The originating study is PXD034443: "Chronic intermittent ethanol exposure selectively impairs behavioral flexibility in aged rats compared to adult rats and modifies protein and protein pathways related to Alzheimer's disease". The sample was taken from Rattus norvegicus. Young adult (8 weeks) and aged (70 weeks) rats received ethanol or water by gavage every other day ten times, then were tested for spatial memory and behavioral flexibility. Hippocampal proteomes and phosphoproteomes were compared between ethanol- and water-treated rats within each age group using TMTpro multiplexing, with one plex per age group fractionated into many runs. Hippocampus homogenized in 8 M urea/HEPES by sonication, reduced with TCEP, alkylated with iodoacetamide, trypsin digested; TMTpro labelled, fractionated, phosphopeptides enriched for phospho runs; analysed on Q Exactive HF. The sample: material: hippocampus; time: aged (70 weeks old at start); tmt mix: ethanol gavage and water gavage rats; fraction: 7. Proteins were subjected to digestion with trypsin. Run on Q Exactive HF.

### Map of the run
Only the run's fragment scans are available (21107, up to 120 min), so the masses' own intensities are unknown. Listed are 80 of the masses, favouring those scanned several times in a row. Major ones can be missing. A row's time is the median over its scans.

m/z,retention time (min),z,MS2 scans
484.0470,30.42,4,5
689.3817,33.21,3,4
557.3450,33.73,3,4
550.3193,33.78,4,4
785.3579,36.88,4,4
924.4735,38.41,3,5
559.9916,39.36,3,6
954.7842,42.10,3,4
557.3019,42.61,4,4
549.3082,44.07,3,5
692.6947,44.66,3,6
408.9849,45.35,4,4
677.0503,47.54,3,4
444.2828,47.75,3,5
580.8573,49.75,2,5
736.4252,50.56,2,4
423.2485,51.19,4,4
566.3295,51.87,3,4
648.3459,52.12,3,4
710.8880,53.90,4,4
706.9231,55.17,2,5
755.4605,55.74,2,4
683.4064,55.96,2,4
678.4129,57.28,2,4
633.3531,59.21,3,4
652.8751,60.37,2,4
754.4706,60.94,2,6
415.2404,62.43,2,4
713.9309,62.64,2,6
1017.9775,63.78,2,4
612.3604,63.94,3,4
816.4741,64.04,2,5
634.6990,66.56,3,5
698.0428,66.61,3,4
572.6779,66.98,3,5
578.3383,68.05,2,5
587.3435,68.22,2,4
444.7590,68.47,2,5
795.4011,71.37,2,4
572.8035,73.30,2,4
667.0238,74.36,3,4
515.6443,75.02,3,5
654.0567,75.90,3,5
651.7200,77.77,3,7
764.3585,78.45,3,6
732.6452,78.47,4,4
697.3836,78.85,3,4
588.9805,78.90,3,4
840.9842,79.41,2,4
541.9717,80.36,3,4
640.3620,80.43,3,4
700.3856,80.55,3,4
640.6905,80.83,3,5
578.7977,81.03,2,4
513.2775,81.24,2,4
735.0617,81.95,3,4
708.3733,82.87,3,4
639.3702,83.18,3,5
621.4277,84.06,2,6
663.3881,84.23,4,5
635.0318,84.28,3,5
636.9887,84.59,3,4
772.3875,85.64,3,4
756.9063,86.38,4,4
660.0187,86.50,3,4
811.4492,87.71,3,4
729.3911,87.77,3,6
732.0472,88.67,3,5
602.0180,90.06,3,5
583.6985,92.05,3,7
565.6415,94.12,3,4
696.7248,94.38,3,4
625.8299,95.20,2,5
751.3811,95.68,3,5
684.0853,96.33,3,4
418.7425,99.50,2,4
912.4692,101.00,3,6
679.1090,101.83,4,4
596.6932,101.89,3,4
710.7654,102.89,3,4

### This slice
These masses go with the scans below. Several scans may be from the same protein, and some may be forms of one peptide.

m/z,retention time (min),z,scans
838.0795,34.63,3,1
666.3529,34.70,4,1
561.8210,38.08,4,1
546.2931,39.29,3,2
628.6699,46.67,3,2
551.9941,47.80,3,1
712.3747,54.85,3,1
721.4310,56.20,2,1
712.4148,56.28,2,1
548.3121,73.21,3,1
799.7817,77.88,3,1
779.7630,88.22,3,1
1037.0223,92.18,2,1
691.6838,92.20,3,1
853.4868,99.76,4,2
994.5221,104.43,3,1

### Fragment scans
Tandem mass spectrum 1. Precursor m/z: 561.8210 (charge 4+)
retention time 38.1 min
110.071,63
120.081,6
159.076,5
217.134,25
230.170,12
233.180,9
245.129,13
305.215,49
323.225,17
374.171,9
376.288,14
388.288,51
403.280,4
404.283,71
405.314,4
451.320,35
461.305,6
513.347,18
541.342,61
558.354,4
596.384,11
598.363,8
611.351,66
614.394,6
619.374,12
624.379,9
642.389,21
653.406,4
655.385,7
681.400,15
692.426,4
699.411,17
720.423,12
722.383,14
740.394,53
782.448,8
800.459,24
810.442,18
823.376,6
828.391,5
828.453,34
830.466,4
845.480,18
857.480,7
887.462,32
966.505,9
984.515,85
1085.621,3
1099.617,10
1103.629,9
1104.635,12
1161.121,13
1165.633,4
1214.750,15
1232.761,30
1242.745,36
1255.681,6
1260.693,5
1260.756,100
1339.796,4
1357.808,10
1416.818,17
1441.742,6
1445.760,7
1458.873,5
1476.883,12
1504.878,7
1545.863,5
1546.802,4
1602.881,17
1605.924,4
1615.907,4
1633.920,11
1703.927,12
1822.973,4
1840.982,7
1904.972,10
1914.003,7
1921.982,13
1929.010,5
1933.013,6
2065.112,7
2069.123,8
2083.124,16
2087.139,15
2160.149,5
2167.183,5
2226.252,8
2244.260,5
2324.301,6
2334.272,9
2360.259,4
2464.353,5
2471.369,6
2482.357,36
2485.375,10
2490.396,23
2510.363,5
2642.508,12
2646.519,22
Rank 1: [TMTpro]-VHTGEK[TMTpro]PFEC[Carbamidomethyl]K[TMTpro]
Posterior probability: 0.99
Lower-ranked matches: none
Peak assignments:
451.320	y(1)
611.351	y(2)
740.394	y(3)
887.462	y(4)
984.515	y(5)
1416.818	y(6)
1545.863	y(7)
1602.881	y(8)
1703.927	y(9)
1840.982	y(10)
404.283	b(1)
541.342	b(2)
642.389	b(3)
699.411	b(4)
828.453	b(5)
1260.756	b(6)
1357.808	b(7)
1504.878	b(8)
1633.920	b(9)
722.383	y(3)-H2O
966.505	y(5)-H2O
1822.973	y(10)-H2O
624.379	b(3)-H2O
681.400	b(4)-H2O
810.442	b(5)-H2O
1242.745	b(6)-H2O
1339.796	b(7)-H2O
1615.907	b(9)-H2O
376.288	a(1)
513.347	a(2)
614.394	a(3)
800.459	a(5)
1232.761	a(6)
1476.883	a(8)
1605.924	a(9)
2244.260	precursor
159.076	int(TG)
217.134	int(PF-CO)
245.129	int(PF)
374.171	int(PFE)
619.374	int(GEK[TMTpro])
720.423	int(TGEK[TMTpro])
110.071	imm H
120.081	imm F
305.215	whole tag

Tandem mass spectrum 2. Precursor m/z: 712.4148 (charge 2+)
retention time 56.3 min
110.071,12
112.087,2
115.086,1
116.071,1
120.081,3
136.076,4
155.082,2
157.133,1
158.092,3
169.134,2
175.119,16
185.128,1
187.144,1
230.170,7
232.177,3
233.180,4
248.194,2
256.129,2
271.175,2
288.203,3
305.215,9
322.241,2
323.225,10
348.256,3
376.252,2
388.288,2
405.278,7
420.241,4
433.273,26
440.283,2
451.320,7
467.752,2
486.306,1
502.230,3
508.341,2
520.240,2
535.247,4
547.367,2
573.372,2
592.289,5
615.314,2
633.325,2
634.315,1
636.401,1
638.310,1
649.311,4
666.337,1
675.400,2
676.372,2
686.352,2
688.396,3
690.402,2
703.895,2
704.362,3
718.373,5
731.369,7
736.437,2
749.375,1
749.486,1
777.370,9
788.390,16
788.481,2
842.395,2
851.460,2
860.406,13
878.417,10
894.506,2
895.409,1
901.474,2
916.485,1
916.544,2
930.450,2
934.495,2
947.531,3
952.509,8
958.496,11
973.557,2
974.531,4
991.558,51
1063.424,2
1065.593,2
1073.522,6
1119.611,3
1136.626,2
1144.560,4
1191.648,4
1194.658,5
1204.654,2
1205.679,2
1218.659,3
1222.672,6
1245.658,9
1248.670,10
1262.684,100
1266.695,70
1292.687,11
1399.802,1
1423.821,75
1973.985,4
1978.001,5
Rank 1: [TMTpro]-QPGTYTLALR
Posterior probability: 0.99
Lower-ranked matches: none
Peak assignments:
175.119	y(1)
288.203	y(2)
573.372	y(5)
736.437	y(6)
894.506	y(8)
991.558	y(9)
433.273	b(1)
688.396	b(4)
851.460	b(5)
952.509	b(6)
1065.593	b(7)
1136.626	b(8)
158.092	y(1)-NH3
271.175	y(2)-NH3
974.531	y(9)-NH3
934.495	b(6)-H2O
1119.611	b(8)-NH3
405.278	a(1)
1423.821	precursor
256.129	int(PGT)
520.240	int(PGTYT)
633.325	int(PGTYTL)
112.087	imm R-NH3
136.076	imm Y
305.215	whole tag

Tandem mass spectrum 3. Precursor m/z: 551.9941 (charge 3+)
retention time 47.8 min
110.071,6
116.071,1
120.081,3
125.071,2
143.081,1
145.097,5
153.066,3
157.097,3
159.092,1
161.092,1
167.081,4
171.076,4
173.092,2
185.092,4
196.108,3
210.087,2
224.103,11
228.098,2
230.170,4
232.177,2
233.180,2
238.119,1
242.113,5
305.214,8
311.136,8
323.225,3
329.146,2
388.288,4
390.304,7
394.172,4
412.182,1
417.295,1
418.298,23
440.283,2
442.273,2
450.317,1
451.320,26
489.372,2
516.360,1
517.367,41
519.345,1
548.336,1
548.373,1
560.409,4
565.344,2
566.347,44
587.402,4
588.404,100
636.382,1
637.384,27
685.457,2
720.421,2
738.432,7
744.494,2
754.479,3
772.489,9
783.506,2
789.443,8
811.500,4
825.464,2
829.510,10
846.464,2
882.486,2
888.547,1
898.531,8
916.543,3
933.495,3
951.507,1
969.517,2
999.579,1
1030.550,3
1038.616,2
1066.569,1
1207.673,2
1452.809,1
Rank 1: [TMTpro]-IVAPSGSTADK[TMTpro]
Posterior probability: 0.99
Lower-ranked matches: none
Peak assignments:
451.320	y(1)
566.347	y(2)
637.384	y(3)
738.432	y(4)
825.464	y(5)
882.486	y(6)
969.517	y(7)
1066.569	y(8)
418.298	b(1)
517.367	b(2)
588.404	b(3)
685.457	b(4)
772.489	b(5)
829.510	b(6)
916.543	b(7)
548.336	y(2)-H2O
720.421	y(4)-H2O
951.507	y(7)-H2O
754.479	b(5)-H2O
811.500	b(6)-H2O
898.531	b(7)-H2O
999.579	b(8)-H2O
390.304	a(1)
489.372	a(2)
560.409	a(3)
744.494	a(5)
888.547	a(7)
145.097	int(TA-CO)
157.097	int(PS-CO)
167.081	int(PS-H2O)
173.092	int(TA)
185.092	int(PS)
224.103	int(PSG-H2O)
242.113	int(PSG)
329.146	int(PSGS)
305.214	whole tag

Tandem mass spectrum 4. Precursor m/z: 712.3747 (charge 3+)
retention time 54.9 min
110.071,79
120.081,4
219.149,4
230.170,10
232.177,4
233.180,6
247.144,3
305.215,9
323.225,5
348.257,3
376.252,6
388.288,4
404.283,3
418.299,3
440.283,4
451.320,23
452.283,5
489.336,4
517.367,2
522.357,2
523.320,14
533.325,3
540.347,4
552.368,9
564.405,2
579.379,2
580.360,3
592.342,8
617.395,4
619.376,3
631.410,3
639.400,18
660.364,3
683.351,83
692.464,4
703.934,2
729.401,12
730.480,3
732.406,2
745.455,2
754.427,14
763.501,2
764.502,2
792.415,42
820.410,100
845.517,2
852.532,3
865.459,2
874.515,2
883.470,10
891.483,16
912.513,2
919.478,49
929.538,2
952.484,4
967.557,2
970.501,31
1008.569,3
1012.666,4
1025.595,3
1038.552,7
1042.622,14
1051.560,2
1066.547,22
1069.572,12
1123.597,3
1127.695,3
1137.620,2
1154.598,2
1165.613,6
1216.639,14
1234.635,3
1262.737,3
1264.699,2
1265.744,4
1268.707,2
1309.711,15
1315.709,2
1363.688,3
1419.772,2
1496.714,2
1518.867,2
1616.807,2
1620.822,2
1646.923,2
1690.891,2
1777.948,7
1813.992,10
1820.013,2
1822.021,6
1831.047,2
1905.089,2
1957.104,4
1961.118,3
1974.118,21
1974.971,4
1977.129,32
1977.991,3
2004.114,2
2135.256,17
Rank 1: [TMTpro]-FAC[Carbamidomethyl]HVFVSEDSTK[TMTpro]
Posterior probability: 0.99
Lower-ranked matches: none
Peak assignments:
451.320	y(1)
552.368	y(2)
639.400	y(3)
754.427	y(4)
883.470	y(5)
970.501	y(6)
1069.572	y(7)
1216.639	y(8)
1315.709	y(9)
452.283	b(1)
523.320	b(2)
683.351	b(3)
820.410	b(4)
919.478	b(5)
1066.547	b(6)
1165.613	b(7)
1496.714	b(10)
865.459	y(5)-H2O
952.484	y(6)-H2O
1051.560	y(7)-H2O
1234.635	b(8)-H2O
1363.688	b(9)-H2O
792.415	a(4)
891.483	a(5)
1038.552	a(6)
1137.620	a(7)
219.149	int(VF-CO)
247.144	int(VF)
110.071	imm H
120.081	imm F
305.215	whole tag
Likely interfering peptide: [TMTpro]-AIQLYDDK[TMTpro]EK[TMTpro] (3+, m/z 712.42): b(2) 489.336, y(2) 580.360, b(3) 617.395, b(4) 730.480, b(6) 1008.569, y(3) 1012.666, b(7) 1123.597, y(4) 1127.695, y(7) 1518.867, y(8) 1646.923

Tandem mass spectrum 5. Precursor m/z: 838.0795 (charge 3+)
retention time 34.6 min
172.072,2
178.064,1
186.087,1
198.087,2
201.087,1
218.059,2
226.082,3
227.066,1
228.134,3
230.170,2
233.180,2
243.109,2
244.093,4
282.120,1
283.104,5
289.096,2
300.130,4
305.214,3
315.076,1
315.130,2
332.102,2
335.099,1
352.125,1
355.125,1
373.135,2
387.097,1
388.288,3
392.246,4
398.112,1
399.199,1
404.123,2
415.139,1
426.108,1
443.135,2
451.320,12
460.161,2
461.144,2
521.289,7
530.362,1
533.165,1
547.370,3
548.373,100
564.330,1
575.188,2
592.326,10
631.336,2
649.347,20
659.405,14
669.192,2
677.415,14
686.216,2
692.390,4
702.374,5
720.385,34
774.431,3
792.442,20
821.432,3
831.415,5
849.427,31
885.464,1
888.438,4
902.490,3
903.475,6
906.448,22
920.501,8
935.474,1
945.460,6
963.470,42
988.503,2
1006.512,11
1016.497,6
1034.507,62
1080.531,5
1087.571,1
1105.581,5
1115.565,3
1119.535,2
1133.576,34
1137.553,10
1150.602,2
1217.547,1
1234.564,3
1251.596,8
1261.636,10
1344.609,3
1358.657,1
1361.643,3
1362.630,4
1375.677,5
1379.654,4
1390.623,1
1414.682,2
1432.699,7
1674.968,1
Rank 1: [TMTpro]-SEAGAEGGAVQNGC[Carbamidomethyl]QDEPK[TMTpro]
Posterior probability: 0.99
Lower-ranked matches: none
Peak assignments:
451.320	y(1)
548.373	y(2)
677.415	y(3)
792.442	y(4)
920.501	y(5)
1080.531	y(6)
1137.553	y(7)
1251.596	y(8)
1379.654	y(9)
392.246	b(1)
521.289	b(2)
592.326	b(3)
649.347	b(4)
720.385	b(5)
849.427	b(6)
906.448	b(7)
963.470	b(8)
1034.507	b(9)
1133.576	b(10)
1261.636	b(11)
1375.677	b(12)
1432.699	b(13)
530.362	y(2)-H2O
659.405	y(3)-H2O
774.431	y(4)-H2O
902.490	y(5)-H2O
903.475	y(5)-NH3
1119.535	y(7)-H2O
1234.564	y(8)-NH3
1361.643	y(9)-H2O
1362.630	y(9)-NH3
631.336	b(4)-H2O
702.374	b(5)-H2O
831.415	b(6)-H2O
888.438	b(7)-H2O
945.460	b(8)-H2O
1016.497	b(9)-H2O
1115.565	b(10)-H2O
1358.657	b(12)-NH3
1414.682	b(13)-H2O
564.330	a(3)
692.390	a(5)
821.432	a(6)
935.474	a(8)
1006.512	a(9)
1105.581	a(10)
172.072	int(NG)
186.087	int(GGA)
201.087	int(EA)
218.059	int(GC[Carbamidomethyl])
228.134	int(VQ)
243.109	int(QN)
244.093	int(QD)
289.096	int(C[Carbamidomethyl]Q)
300.130	int(QNG)
315.130	int(GAEG)
332.102	int(NGC[Carbamidomethyl])
355.125	int(QDE-H2O)
373.135	int(QDE)
399.199	int(VQNG)
404.123	int(C[Carbamidomethyl]QD)
460.161	int(QNGC[Carbamidomethyl])
461.144	int(GC[Carbamidomethyl]QD)
533.165	int(C[Carbamidomethyl]QDE)
305.214	whole tag

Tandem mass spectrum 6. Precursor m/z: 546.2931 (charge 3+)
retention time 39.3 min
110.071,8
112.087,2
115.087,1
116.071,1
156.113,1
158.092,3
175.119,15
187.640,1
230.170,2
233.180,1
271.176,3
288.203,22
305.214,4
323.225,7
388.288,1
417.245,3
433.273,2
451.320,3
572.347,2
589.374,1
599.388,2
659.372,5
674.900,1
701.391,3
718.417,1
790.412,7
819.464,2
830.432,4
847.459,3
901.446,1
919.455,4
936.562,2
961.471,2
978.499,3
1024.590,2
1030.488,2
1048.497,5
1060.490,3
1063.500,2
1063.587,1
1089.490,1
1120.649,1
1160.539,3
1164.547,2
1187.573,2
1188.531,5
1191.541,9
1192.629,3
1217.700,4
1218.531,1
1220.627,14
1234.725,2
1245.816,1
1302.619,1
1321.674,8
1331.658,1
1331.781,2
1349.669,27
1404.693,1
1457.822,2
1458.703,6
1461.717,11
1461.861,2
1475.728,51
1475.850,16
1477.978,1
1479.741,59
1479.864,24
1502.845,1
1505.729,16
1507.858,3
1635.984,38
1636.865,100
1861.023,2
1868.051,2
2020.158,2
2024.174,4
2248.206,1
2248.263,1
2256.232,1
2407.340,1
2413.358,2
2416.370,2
Rank 1: [TMTpro]-QREEMLEEIR
Posterior probability: 0.99
Lower-ranked matches: none
Peak assignments:
175.119	y(1)
288.203	y(2)
417.245	y(3)
659.372	y(5)
790.412	y(6)
919.455	y(7)
1048.497	y(8)
433.273	b(1)
589.374	b(2)
718.417	b(3)
847.459	b(4)
978.499	b(5)
1220.627	b(7)
1349.669	b(8)
158.092	y(1)-NH3
271.176	y(2)-NH3
901.446	y(7)-H2O
1030.488	y(8)-H2O
1187.573	y(9)-NH3
572.347	b(2)-NH3
701.391	b(3)-NH3
830.432	b(4)-NH3
961.471	b(5)-NH3
1331.658	b(8)-H2O
819.464	a(4)
1192.629	a(7)
1321.674	a(8)
1636.865	precursor
112.087	imm R-NH3
305.214	whole tag

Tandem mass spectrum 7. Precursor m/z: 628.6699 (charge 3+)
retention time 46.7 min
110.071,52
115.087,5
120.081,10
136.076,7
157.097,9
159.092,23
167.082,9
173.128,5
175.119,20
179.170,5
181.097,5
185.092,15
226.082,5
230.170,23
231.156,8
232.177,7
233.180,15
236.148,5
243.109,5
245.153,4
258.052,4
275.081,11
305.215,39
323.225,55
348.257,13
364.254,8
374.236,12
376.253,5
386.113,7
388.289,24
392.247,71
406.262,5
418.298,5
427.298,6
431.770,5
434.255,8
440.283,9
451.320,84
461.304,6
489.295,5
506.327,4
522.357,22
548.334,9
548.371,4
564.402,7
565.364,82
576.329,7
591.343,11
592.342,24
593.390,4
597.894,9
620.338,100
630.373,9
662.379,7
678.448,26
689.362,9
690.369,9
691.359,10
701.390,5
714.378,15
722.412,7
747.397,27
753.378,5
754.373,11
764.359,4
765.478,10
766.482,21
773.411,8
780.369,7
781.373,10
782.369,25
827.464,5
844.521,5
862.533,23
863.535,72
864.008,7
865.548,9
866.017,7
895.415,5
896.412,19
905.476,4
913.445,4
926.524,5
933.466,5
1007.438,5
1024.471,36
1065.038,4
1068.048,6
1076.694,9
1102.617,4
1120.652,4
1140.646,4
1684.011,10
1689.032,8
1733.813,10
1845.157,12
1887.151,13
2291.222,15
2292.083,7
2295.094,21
Rank 1: [TMTpro]-SPMC[Carbamidomethyl]NQPSINK[TMTpro]
Posterior probability: 0.99
Lower-ranked matches: none
Peak assignments:
451.320	y(1)
565.364	y(2)
678.448	y(3)
765.478	y(4)
862.533	y(5)
431.770	y(5) 2+
392.247	b(1)
489.295	b(2)
620.338	b(3)
780.369	b(4)
548.334	y(2)-NH3
374.236	y(4)-H2O 2+
844.521	y(5)-H2O
364.254	a(1)
461.304	a(2)
592.342	a(3)
305.215	whole tag

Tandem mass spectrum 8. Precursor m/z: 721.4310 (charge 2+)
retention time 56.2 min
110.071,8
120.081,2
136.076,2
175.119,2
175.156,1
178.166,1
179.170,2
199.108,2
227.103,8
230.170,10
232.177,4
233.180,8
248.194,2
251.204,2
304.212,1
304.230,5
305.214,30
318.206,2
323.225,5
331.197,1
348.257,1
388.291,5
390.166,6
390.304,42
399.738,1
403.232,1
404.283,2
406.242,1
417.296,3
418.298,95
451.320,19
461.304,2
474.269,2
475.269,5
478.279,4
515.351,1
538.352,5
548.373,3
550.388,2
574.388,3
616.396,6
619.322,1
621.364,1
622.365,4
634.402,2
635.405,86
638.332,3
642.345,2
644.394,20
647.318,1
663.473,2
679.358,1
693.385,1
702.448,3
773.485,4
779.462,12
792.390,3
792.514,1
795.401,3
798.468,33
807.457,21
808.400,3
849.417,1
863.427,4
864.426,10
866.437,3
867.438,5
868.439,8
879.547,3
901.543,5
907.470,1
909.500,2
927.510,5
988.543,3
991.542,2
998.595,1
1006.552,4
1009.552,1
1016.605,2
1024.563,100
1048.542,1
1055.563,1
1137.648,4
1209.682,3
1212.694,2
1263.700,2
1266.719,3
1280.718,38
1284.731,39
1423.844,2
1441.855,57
Rank 1: [TMTpro]-LPEYPSK[TMTpro]
Posterior probability: 0.99
Lower-ranked matches: none
Peak assignments:
451.320	y(1)
538.352	y(2)
635.405	y(3)
798.468	y(4)
399.738	y(4) 2+
927.510	y(5)
1024.563	y(6)
418.298	b(1)
515.351	b(2)
644.394	b(3)
807.457	b(4)
991.542	b(6)
909.500	y(5)-H2O
1006.552	y(6)-H2O
390.304	a(1)
616.396	a(3)
779.462	a(4)
1441.855	precursor
199.108	int(PE-CO)
227.103	int(PE)
390.166	int(PEY)
136.076	imm Y
305.214	whole tag

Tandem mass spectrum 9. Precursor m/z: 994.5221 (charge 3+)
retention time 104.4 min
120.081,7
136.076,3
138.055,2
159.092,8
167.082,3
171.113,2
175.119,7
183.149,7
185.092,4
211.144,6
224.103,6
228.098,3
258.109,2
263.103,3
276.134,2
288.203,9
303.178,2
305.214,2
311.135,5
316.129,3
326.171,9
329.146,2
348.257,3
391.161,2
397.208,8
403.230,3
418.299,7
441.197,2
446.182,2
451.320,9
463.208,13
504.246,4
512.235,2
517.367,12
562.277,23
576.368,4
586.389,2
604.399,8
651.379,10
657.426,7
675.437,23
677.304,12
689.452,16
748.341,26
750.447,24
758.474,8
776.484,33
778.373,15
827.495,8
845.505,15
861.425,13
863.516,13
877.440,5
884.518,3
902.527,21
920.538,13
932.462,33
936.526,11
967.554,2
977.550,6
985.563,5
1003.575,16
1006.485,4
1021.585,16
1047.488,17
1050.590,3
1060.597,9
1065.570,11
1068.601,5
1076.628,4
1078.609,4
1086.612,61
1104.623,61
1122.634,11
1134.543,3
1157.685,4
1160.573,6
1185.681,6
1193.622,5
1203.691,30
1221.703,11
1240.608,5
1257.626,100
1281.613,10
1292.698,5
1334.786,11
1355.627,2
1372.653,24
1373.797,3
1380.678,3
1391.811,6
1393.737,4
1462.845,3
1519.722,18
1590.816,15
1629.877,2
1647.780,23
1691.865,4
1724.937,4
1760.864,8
Rank 1: [TMTpro]-LVSATSGTTVLGAFDPLDAIADVC[Carbamidomethyl]QR
Posterior probability: 0.99
Lower-ranked matches: none
Peak assignments:
175.119	y(1)
303.178	y(2)
463.208	y(3)
562.277	y(4)
677.304	y(5)
748.341	y(6)
861.425	y(7)
932.462	y(8)
1047.488	y(9)
1160.573	y(10)
1257.626	y(11)
1372.653	y(12)
1519.722	y(13)
1647.780	y(15)
1760.864	y(16)
418.299	b(1)
517.367	b(2)
604.399	b(3)
675.437	b(4)
776.484	b(5)
863.516	b(6)
920.538	b(7)
1021.585	b(8)
1122.634	b(9)
1221.703	b(10)
1334.786	b(11)
1391.811	b(12)
1462.845	b(13)
1724.937	b(15)
446.182	y(3)-NH3
1240.608	y(11)-NH3
1355.627	y(12)-NH3
586.389	b(3)-H2O
657.426	b(4)-H2O
758.474	b(5)-H2O
845.505	b(6)-H2O
902.527	b(7)-H2O
1003.575	b(8)-H2O
1104.623	b(9)-H2O
1203.691	b(10)-H2O
1373.797	b(12)-H2O
171.113	int(LG)
183.149	int(PL-CO)
211.144	int(PL)
263.103	int(FD)
276.134	int(GAF)
326.171	int(DPL)
391.161	int(GAFD)
397.208	int(PLDA)
441.197	int(DPLD)
120.081	imm F
305.214	whole tag

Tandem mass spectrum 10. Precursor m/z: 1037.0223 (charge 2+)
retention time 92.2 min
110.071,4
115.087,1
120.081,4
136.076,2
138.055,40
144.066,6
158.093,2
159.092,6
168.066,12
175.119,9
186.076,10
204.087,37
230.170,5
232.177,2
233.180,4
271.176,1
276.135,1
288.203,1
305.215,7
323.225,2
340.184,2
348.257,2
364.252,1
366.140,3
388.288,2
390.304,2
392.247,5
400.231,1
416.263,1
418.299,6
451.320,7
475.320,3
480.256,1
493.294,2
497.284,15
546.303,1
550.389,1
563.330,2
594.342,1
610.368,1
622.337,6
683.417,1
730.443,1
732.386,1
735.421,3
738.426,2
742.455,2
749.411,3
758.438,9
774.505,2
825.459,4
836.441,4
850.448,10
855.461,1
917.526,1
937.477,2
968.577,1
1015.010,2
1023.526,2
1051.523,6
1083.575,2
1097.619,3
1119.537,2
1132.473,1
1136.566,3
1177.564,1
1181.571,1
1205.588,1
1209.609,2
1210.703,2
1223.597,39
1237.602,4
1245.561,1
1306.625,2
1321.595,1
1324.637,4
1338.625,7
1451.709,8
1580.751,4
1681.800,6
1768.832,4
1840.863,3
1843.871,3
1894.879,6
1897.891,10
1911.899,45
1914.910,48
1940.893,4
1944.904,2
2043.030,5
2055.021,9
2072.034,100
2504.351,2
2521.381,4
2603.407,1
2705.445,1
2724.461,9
Rank 1: [TMTpro]-STELDSNWSWFQLR
Posterior probability: 0.99
Lower-ranked matches: none
Peak assignments:
175.119	y(1)
288.203	y(2)
416.263	y(3)
563.330	y(4)
749.411	y(5)
836.441	y(6)
1136.566	y(8)
1223.597	y(9)
1338.625	y(10)
1451.709	y(11)
1580.751	y(12)
1681.800	y(13)
392.247	b(1)
493.294	b(2)
622.337	b(3)
735.421	b(4)
850.448	b(5)
937.477	b(6)
1051.523	b(7)
1237.602	b(8)
1324.637	b(9)
158.093	y(1)-NH3
271.176	y(2)-NH3
546.303	y(4)-NH3
732.386	y(5)-NH3
1119.537	y(8)-NH3
1205.588	y(9)-H2O
1321.595	y(10)-NH3
1306.625	b(9)-H2O
364.252	a(1)
594.342	a(3)
1023.526	a(7)
1209.609	a(8)
120.081	imm F
159.092	imm W
305.215	whole tag

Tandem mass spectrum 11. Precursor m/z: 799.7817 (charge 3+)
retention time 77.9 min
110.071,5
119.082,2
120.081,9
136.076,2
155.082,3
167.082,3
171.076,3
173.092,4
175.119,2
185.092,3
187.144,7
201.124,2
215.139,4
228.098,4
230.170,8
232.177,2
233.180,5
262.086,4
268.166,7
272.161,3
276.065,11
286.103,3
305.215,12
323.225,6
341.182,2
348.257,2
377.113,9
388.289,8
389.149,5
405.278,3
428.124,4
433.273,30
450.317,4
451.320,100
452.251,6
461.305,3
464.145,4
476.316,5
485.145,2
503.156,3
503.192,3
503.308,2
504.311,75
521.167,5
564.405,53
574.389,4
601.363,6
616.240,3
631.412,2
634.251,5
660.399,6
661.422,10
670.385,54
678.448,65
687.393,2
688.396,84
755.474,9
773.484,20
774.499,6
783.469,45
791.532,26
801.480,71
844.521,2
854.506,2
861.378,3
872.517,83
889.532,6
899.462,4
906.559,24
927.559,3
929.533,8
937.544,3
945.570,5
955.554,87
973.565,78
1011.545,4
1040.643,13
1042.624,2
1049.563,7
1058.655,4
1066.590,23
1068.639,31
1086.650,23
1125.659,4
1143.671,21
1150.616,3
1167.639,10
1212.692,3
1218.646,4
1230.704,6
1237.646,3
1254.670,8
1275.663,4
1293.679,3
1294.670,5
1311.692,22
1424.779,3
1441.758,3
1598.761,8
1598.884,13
Rank 1: [TMTpro]-QAPSIATIGSTC[Carbamidomethyl]DLNLK[TMTpro]
Posterior probability: 0.99
Lower-ranked matches: none
Peak assignments:
451.320	y(1)
564.405	y(2)
678.448	y(3)
791.532	y(4)
906.559	y(5)
1066.590	y(6)
1167.639	y(7)
1254.670	y(8)
1311.692	y(9)
1424.779	y(10)
433.273	b(1)
504.311	b(2)
601.363	b(3)
688.396	b(4)
801.480	b(5)
872.517	b(6)
973.565	b(7)
1086.650	b(8)
1143.671	b(9)
1230.704	b(10)
661.422	y(3)-NH3
774.499	y(4)-NH3
889.532	y(5)-NH3
1049.563	y(6)-NH3
1150.616	y(7)-NH3
1237.646	y(8)-NH3
1293.679	y(9)-H2O
1294.670	y(9)-NH3
670.385	b(4)-H2O
783.469	b(5)-H2O
854.506	b(6)-H2O
955.554	b(7)-H2O
1068.639	b(8)-H2O
1125.659	b(9)-H2O
1212.692	b(10)-H2O
405.278	a(1)
476.316	a(2)
660.399	a(4)
773.484	a(5)
844.521	a(6)
945.570	a(7)
1058.655	a(8)
155.082	int(AT-H2O)
167.082	int(PS-H2O)
173.092	int(AT)
185.092	int(PS)
187.144	int(TI-CO)
201.124	int(SI)
215.139	int(TI)
262.086	int(TC[Carbamidomethyl])
272.161	int(SIA)
276.065	int(C[Carbamidomethyl]D)
377.113	int(TC[Carbamidomethyl]D)
389.149	int(C[Carbamidomethyl]DL)
464.145	int(STC[Carbamidomethyl]D)
503.192	int(C[Carbamidomethyl]DLN)
305.215	whole tag

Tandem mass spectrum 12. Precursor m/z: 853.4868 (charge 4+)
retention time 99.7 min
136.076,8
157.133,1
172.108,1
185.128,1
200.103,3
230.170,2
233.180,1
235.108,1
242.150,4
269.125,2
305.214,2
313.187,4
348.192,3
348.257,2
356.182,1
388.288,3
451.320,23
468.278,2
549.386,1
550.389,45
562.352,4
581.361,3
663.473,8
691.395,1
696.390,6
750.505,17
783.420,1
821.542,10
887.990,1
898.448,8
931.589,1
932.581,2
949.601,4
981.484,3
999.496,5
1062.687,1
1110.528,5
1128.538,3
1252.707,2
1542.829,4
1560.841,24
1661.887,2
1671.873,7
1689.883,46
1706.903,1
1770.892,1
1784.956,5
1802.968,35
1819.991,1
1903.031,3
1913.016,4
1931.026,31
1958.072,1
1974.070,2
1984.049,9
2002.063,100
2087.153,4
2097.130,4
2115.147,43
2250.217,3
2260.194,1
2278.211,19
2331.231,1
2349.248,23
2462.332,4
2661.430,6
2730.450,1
Rank 1: [TMTpro]-YLDSDTEK[TMTpro]ELQALYALQASIVK[TMTpro]
Posterior probability: 0.99
Lower-ranked matches: none
Peak assignments:
451.320	y(1)
550.389	y(2)
663.473	y(3)
750.505	y(4)
821.542	y(5)
949.601	y(6)
1062.687	y(7)
468.278	b(1)
581.361	b(2)
696.390	b(3)
783.420	b(4)
898.448	b(5)
999.496	b(6)
1128.538	b(7)
1560.841	b(8)
1689.883	b(9)
1802.968	b(10)
1931.026	b(11)
2002.063	b(12)
2115.147	b(13)
2278.211	b(14)
2349.248	b(15)
2462.332	b(16)
2661.430	b(18)
931.589	y(6)-H2O
932.581	y(6)-NH3
981.484	b(6)-H2O
1110.528	b(7)-H2O
1542.829	b(8)-H2O
1671.873	b(9)-H2O
1784.956	b(10)-H2O
1913.016	b(11)-H2O
1984.049	b(12)-H2O
2097.130	b(13)-H2O
2260.194	b(14)-H2O
2331.231	b(15)-H2O
2730.450	b(19)-H2O
1661.887	a(9)
1903.031	a(11)
1974.070	a(12)
2087.153	a(13)
2250.217	a(14)
157.133	int(AL-CO)
172.108	int(QA-CO)
185.128	int(AL)
200.103	int(QA)
235.108	int(YA)
242.150	int(LQ)
313.187	int(LQA)
348.192	int(ALY)
562.352	int(EK[TMTpro])
691.395	int(EK[TMTpro]E)
136.076	imm Y
305.214	whole tag

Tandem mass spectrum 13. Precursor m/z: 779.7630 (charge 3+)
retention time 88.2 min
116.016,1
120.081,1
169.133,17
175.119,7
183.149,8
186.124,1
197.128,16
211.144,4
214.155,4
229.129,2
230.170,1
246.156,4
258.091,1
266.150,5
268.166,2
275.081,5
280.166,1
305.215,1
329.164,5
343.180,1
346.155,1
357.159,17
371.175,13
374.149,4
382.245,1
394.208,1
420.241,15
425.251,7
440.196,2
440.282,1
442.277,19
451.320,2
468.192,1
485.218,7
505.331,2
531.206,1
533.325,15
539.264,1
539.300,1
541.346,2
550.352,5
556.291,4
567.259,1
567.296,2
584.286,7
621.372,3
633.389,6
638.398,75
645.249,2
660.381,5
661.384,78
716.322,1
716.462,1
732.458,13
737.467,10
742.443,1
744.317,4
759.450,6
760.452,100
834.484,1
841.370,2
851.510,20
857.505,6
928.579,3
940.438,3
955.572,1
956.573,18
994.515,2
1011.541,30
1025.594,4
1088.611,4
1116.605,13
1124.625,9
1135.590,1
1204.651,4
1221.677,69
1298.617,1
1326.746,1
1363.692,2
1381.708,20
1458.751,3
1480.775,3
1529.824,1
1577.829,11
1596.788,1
Rank 1: [TMTpro]-DIQVPVC[Carbamidomethyl]PLC[Carbamidomethyl]NVPVPVAR
Posterior probability: 0.99
Lower-ranked matches: none
Peak assignments:
175.119	y(1)
246.156	y(2)
442.277	y(4)
541.346	y(5)
638.398	y(6)
737.467	y(7)
851.510	y(8)
1011.541	y(9)
1124.625	y(10)
1221.677	y(11)
1381.708	y(12)
1480.775	y(13)
1577.829	y(14)
420.241	b(1)
533.325	b(2)
661.384	b(3)
760.452	b(4)
857.505	b(5)
956.573	b(6)
1116.605	b(7)
1326.746	b(9)
229.129	y(2)-NH3
425.251	y(4)-NH3
621.372	y(6)-NH3
834.484	y(8)-NH3
994.515	y(9)-NH3
1204.651	y(11)-NH3
742.443	b(4)-H2O
505.331	a(2)
633.389	a(3)
732.458	a(4)
928.579	a(6)
1088.611	a(7)
169.133	int(VP-CO)
183.149	int(PL-CO)
197.128	int(VP)
211.144	int(PL)
258.091	int(C[Carbamidomethyl]P)
268.166	int(PVA)
275.081	int(C[Carbamidomethyl]N)
357.159	int(PVC[Carbamidomethyl])
371.175	int(C[Carbamidomethyl]PL)
374.149	int(C[Carbamidomethyl]NV)
485.218	int(PLC[Carbamidomethyl]N)
531.206	int(C[Carbamidomethyl]PLC[Carbamidomethyl])
567.296	int(PVC[Carbamidomethyl]PL)
584.286	int(PLC[Carbamidomethyl]NV)
305.215	whole tag

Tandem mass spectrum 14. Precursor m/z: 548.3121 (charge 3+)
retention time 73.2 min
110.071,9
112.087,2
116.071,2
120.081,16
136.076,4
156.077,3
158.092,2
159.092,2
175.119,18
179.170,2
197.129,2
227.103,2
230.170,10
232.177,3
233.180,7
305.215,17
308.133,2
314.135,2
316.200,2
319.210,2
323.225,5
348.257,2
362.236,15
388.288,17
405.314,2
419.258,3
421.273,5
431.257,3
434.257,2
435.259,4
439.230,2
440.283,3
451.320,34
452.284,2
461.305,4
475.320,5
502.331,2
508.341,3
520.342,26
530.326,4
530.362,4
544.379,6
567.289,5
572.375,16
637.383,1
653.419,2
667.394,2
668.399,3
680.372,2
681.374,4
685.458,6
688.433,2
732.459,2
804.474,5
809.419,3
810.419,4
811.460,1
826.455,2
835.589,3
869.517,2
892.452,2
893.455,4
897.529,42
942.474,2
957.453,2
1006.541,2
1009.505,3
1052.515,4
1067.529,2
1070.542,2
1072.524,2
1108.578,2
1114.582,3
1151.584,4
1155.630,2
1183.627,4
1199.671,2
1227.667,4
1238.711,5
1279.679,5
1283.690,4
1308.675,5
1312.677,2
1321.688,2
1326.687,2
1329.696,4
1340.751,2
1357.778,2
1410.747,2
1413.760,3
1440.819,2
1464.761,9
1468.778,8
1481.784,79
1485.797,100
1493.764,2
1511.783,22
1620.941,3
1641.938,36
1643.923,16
Rank 1: [TMTpro]-GIVNEQFLLQR + a sodium ion in place of a proton (+21.982 Da) (site open)
Posterior probability: 0.40
Lower-ranked matches: none
Peak assignments:
175.119	y(1)
804.474	y(6)
362.236	b(1)
475.320	b(2)
688.433	b(4)
1114.582	b(7)
1227.667	b(8)
1340.751	b(9)
158.092	y(1)-NH3
1052.515	y(8)-NH3
1151.584	y(9)-NH3
1199.671	a(8)
112.087	imm R-NH3
120.081	imm F
305.215	whole tag

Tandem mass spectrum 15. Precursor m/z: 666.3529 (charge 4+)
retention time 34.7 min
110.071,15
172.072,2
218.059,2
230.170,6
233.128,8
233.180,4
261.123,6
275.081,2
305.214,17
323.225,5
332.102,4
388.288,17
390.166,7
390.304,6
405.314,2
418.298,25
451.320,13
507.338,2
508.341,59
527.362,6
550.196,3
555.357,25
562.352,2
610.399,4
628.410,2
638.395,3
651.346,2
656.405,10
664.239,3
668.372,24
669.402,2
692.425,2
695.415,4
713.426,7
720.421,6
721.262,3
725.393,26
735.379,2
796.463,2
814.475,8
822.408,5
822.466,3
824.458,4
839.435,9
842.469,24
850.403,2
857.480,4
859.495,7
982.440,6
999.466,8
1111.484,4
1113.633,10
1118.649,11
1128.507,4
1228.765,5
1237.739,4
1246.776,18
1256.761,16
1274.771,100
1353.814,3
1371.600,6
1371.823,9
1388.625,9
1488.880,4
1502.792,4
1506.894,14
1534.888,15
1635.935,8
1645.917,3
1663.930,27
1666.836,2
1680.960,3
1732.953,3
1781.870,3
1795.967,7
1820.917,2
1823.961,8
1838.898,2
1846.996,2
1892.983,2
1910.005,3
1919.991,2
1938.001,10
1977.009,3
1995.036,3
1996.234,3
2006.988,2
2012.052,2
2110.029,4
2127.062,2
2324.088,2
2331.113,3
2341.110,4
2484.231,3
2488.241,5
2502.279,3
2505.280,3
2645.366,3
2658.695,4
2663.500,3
Rank 1: [TMTpro]-IHTGEK[TMTpro]PYEC[Carbamidomethyl]NGC[Carbamidomethyl]GK[TMTpro]
Posterior probability: 0.99
Lower-ranked matches: none
Peak assignments:
451.320	y(1)
508.341	y(2)
668.372	y(3)
725.393	y(4)
839.435	y(5)
999.466	y(6)
1128.507	y(7)
1388.625	y(9)
1820.917	y(10)
2006.988	y(12)
418.298	b(1)
555.357	b(2)
656.405	b(3)
713.426	b(4)
842.469	b(5)
1274.771	b(6)
1371.823	b(7)
1534.888	b(8)
1663.930	b(9)
1823.961	b(10)
1938.001	b(11)
1995.036	b(12)
651.346	y(3)-NH3
822.408	y(5)-NH3
982.440	y(6)-NH3
1111.484	y(7)-NH3
1371.600	y(9)-NH3
638.395	b(3)-H2O
695.415	b(4)-H2O
824.458	b(5)-H2O
1256.761	b(6)-H2O
1353.814	b(7)-H2O
1645.917	b(9)-H2O
1919.991	b(11)-H2O
1977.009	b(12)-H2O
390.304	a(1)
527.362	a(2)
628.410	a(3)
814.475	a(5)
1246.776	a(6)
1506.894	a(8)
1635.935	a(9)
1795.967	a(10)
1910.005	a(11)
172.072	int(NG)
218.059	int(GC[Carbamidomethyl])
233.128	int(PY-CO)
261.123	int(PY)
275.081	int(C[Carbamidomethyl]N)
332.102	int(C[Carbamidomethyl]NG)
390.166	int(PYE)
550.196	int(PYEC[Carbamidomethyl])
562.352	int(EK[TMTpro])
664.239	int(PYEC[Carbamidomethyl]N)
720.421	int(TGEK[TMTpro])
721.262	int(PYEC[Carbamidomethyl]NG)
822.466	int(EK[TMTpro]PY)
110.071	imm H
305.214	whole tag

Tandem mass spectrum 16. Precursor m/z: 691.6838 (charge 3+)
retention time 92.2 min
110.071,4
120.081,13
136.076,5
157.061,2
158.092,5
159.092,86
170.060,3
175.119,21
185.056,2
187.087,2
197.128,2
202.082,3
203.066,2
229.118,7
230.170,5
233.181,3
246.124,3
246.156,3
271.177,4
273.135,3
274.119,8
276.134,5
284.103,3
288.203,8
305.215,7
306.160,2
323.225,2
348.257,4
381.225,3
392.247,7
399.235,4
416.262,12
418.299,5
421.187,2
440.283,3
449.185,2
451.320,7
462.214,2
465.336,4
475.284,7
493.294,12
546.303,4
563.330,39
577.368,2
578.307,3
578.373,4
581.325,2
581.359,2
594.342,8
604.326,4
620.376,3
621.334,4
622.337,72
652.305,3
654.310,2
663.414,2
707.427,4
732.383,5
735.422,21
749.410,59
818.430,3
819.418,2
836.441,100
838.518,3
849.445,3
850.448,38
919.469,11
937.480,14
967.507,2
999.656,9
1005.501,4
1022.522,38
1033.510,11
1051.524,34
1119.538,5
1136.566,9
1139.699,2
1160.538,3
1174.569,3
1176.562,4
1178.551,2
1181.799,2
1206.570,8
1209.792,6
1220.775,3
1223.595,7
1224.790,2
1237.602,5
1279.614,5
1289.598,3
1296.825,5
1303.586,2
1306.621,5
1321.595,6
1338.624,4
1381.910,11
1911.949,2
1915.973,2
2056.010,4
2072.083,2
Same neutral mass as scan 10, at another charge and at about the same time. Shared peaks include scan 10's y(2), y(3), y(4), y(5), y(6), y(8), y(9) and y(10).
Rank 1: [TMTpro]-STELDSNWSWFQLR
Posterior probability: 0.99
Lower-ranked matches: none
Peak assignments:
175.119	y(1)
288.203	y(2)
416.262	y(3)
563.330	y(4)
749.410	y(5)
836.441	y(6)
1022.522	y(7)
1136.566	y(8)
1223.595	y(9)
1338.624	y(10)
392.247	b(1)
493.294	b(2)
622.337	b(3)
735.422	b(4)
850.448	b(5)
937.480	b(6)
1051.524	b(7)
1237.602	b(8)
158.092	y(1)-NH3
271.177	y(2)-NH3
399.235	y(3)-NH3
546.303	y(4)-NH3
732.383	y(5)-NH3
818.430	y(6)-H2O
819.418	y(6)-NH3
1005.501	y(7)-NH3
1119.538	y(8)-NH3
1206.570	y(9)-NH3
1321.595	y(10)-NH3
475.284	b(2)-H2O
604.326	b(3)-H2O
919.469	b(6)-H2O
1033.510	b(7)-H2O
1306.621	b(9)-H2O
594.342	a(3)
707.427	a(4)
185.056	int(DS-H2O)
202.082	int(SN)
203.066	int(DS)
229.118	int(LD)
246.124	int(WS-CO)
274.119	int(WS)
276.134	int(FQ)
421.187	int(SWF)
462.214	int(WFQ)
120.081	imm F
159.092	imm W
305.215	whole tag

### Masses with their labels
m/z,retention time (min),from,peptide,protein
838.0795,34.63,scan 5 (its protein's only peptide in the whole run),[TMTpro]-SEAGAEGGAVQNGC[Carbamidomethyl]QDEPK[TMTpro],Adcy9 (rests on one peptide)
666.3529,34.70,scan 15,[TMTpro]-IHTGEK[TMTpro]PYEC[Carbamidomethyl]NGC[Carbamidomethyl]GK[TMTpro],Zbtb16
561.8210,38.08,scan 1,[TMTpro]-VHTGEK[TMTpro]PFEC[Carbamidomethyl]K[TMTpro],Zbtb16
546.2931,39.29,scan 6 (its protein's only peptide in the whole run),[TMTpro]-QREEMLEEIR,Lrrfip1 (rests on one peptide)
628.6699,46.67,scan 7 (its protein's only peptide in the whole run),[TMTpro]-SPMC[Carbamidomethyl]NQPSINK[TMTpro],Pde4d (rests on one peptide)
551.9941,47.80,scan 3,[TMTpro]-IVAPSGSTADK[TMTpro],Atic
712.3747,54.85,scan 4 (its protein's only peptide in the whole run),[TMTpro]-FAC[Carbamidomethyl]HVFVSEDSTK[TMTpro],Mapk8ip1 (rests on one peptide)
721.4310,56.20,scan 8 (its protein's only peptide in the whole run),[TMTpro]-LPEYPSK[TMTpro],Hace1 (rests on one peptide)
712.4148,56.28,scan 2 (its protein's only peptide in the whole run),[TMTpro]-QPGTYTLALR,Chn3 (rests on one peptide)
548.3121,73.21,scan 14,[TMTpro]-GIVNEQFLLQR with a sodium ion in place of a proton (+21.982 Da); the site is not settled (only a guess),"Acadvl, if the peptide is right"
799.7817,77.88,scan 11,[TMTpro]-QAPSIATIGSTC[Carbamidomethyl]DLNLK[TMTpro],Flnc
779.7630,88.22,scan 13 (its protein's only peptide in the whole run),[TMTpro]-DIQVPVC[Carbamidomethyl]PLC[Carbamidomethyl]NVPVPVAR,Zfand2b (rests on one peptide)
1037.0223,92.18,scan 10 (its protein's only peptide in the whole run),[TMTpro]-STELDSNWSWFQLR,Arfgap3 (rests on one peptide)
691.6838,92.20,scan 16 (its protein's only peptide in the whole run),[TMTpro]-STELDSNWSWFQLR,Arfgap3 (rests on one peptide)
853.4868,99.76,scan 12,[TMTpro]-YLDSDTEK[TMTpro]ELQALYALQASIVK[TMTpro],Eif4g3
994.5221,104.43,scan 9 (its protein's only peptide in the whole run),[TMTpro]-LVSATSGTTVLGAFDPLDAIADVC[Carbamidomethyl]QR,Csad (rests on one peptide)

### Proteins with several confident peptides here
- Scans 1 and 15: 2 peptides of Promyelocytic leukemia zinc finger protein (Zbtb16, F7EQW2). These scans cover residues 567-581 and 595-605 of its 673 residues.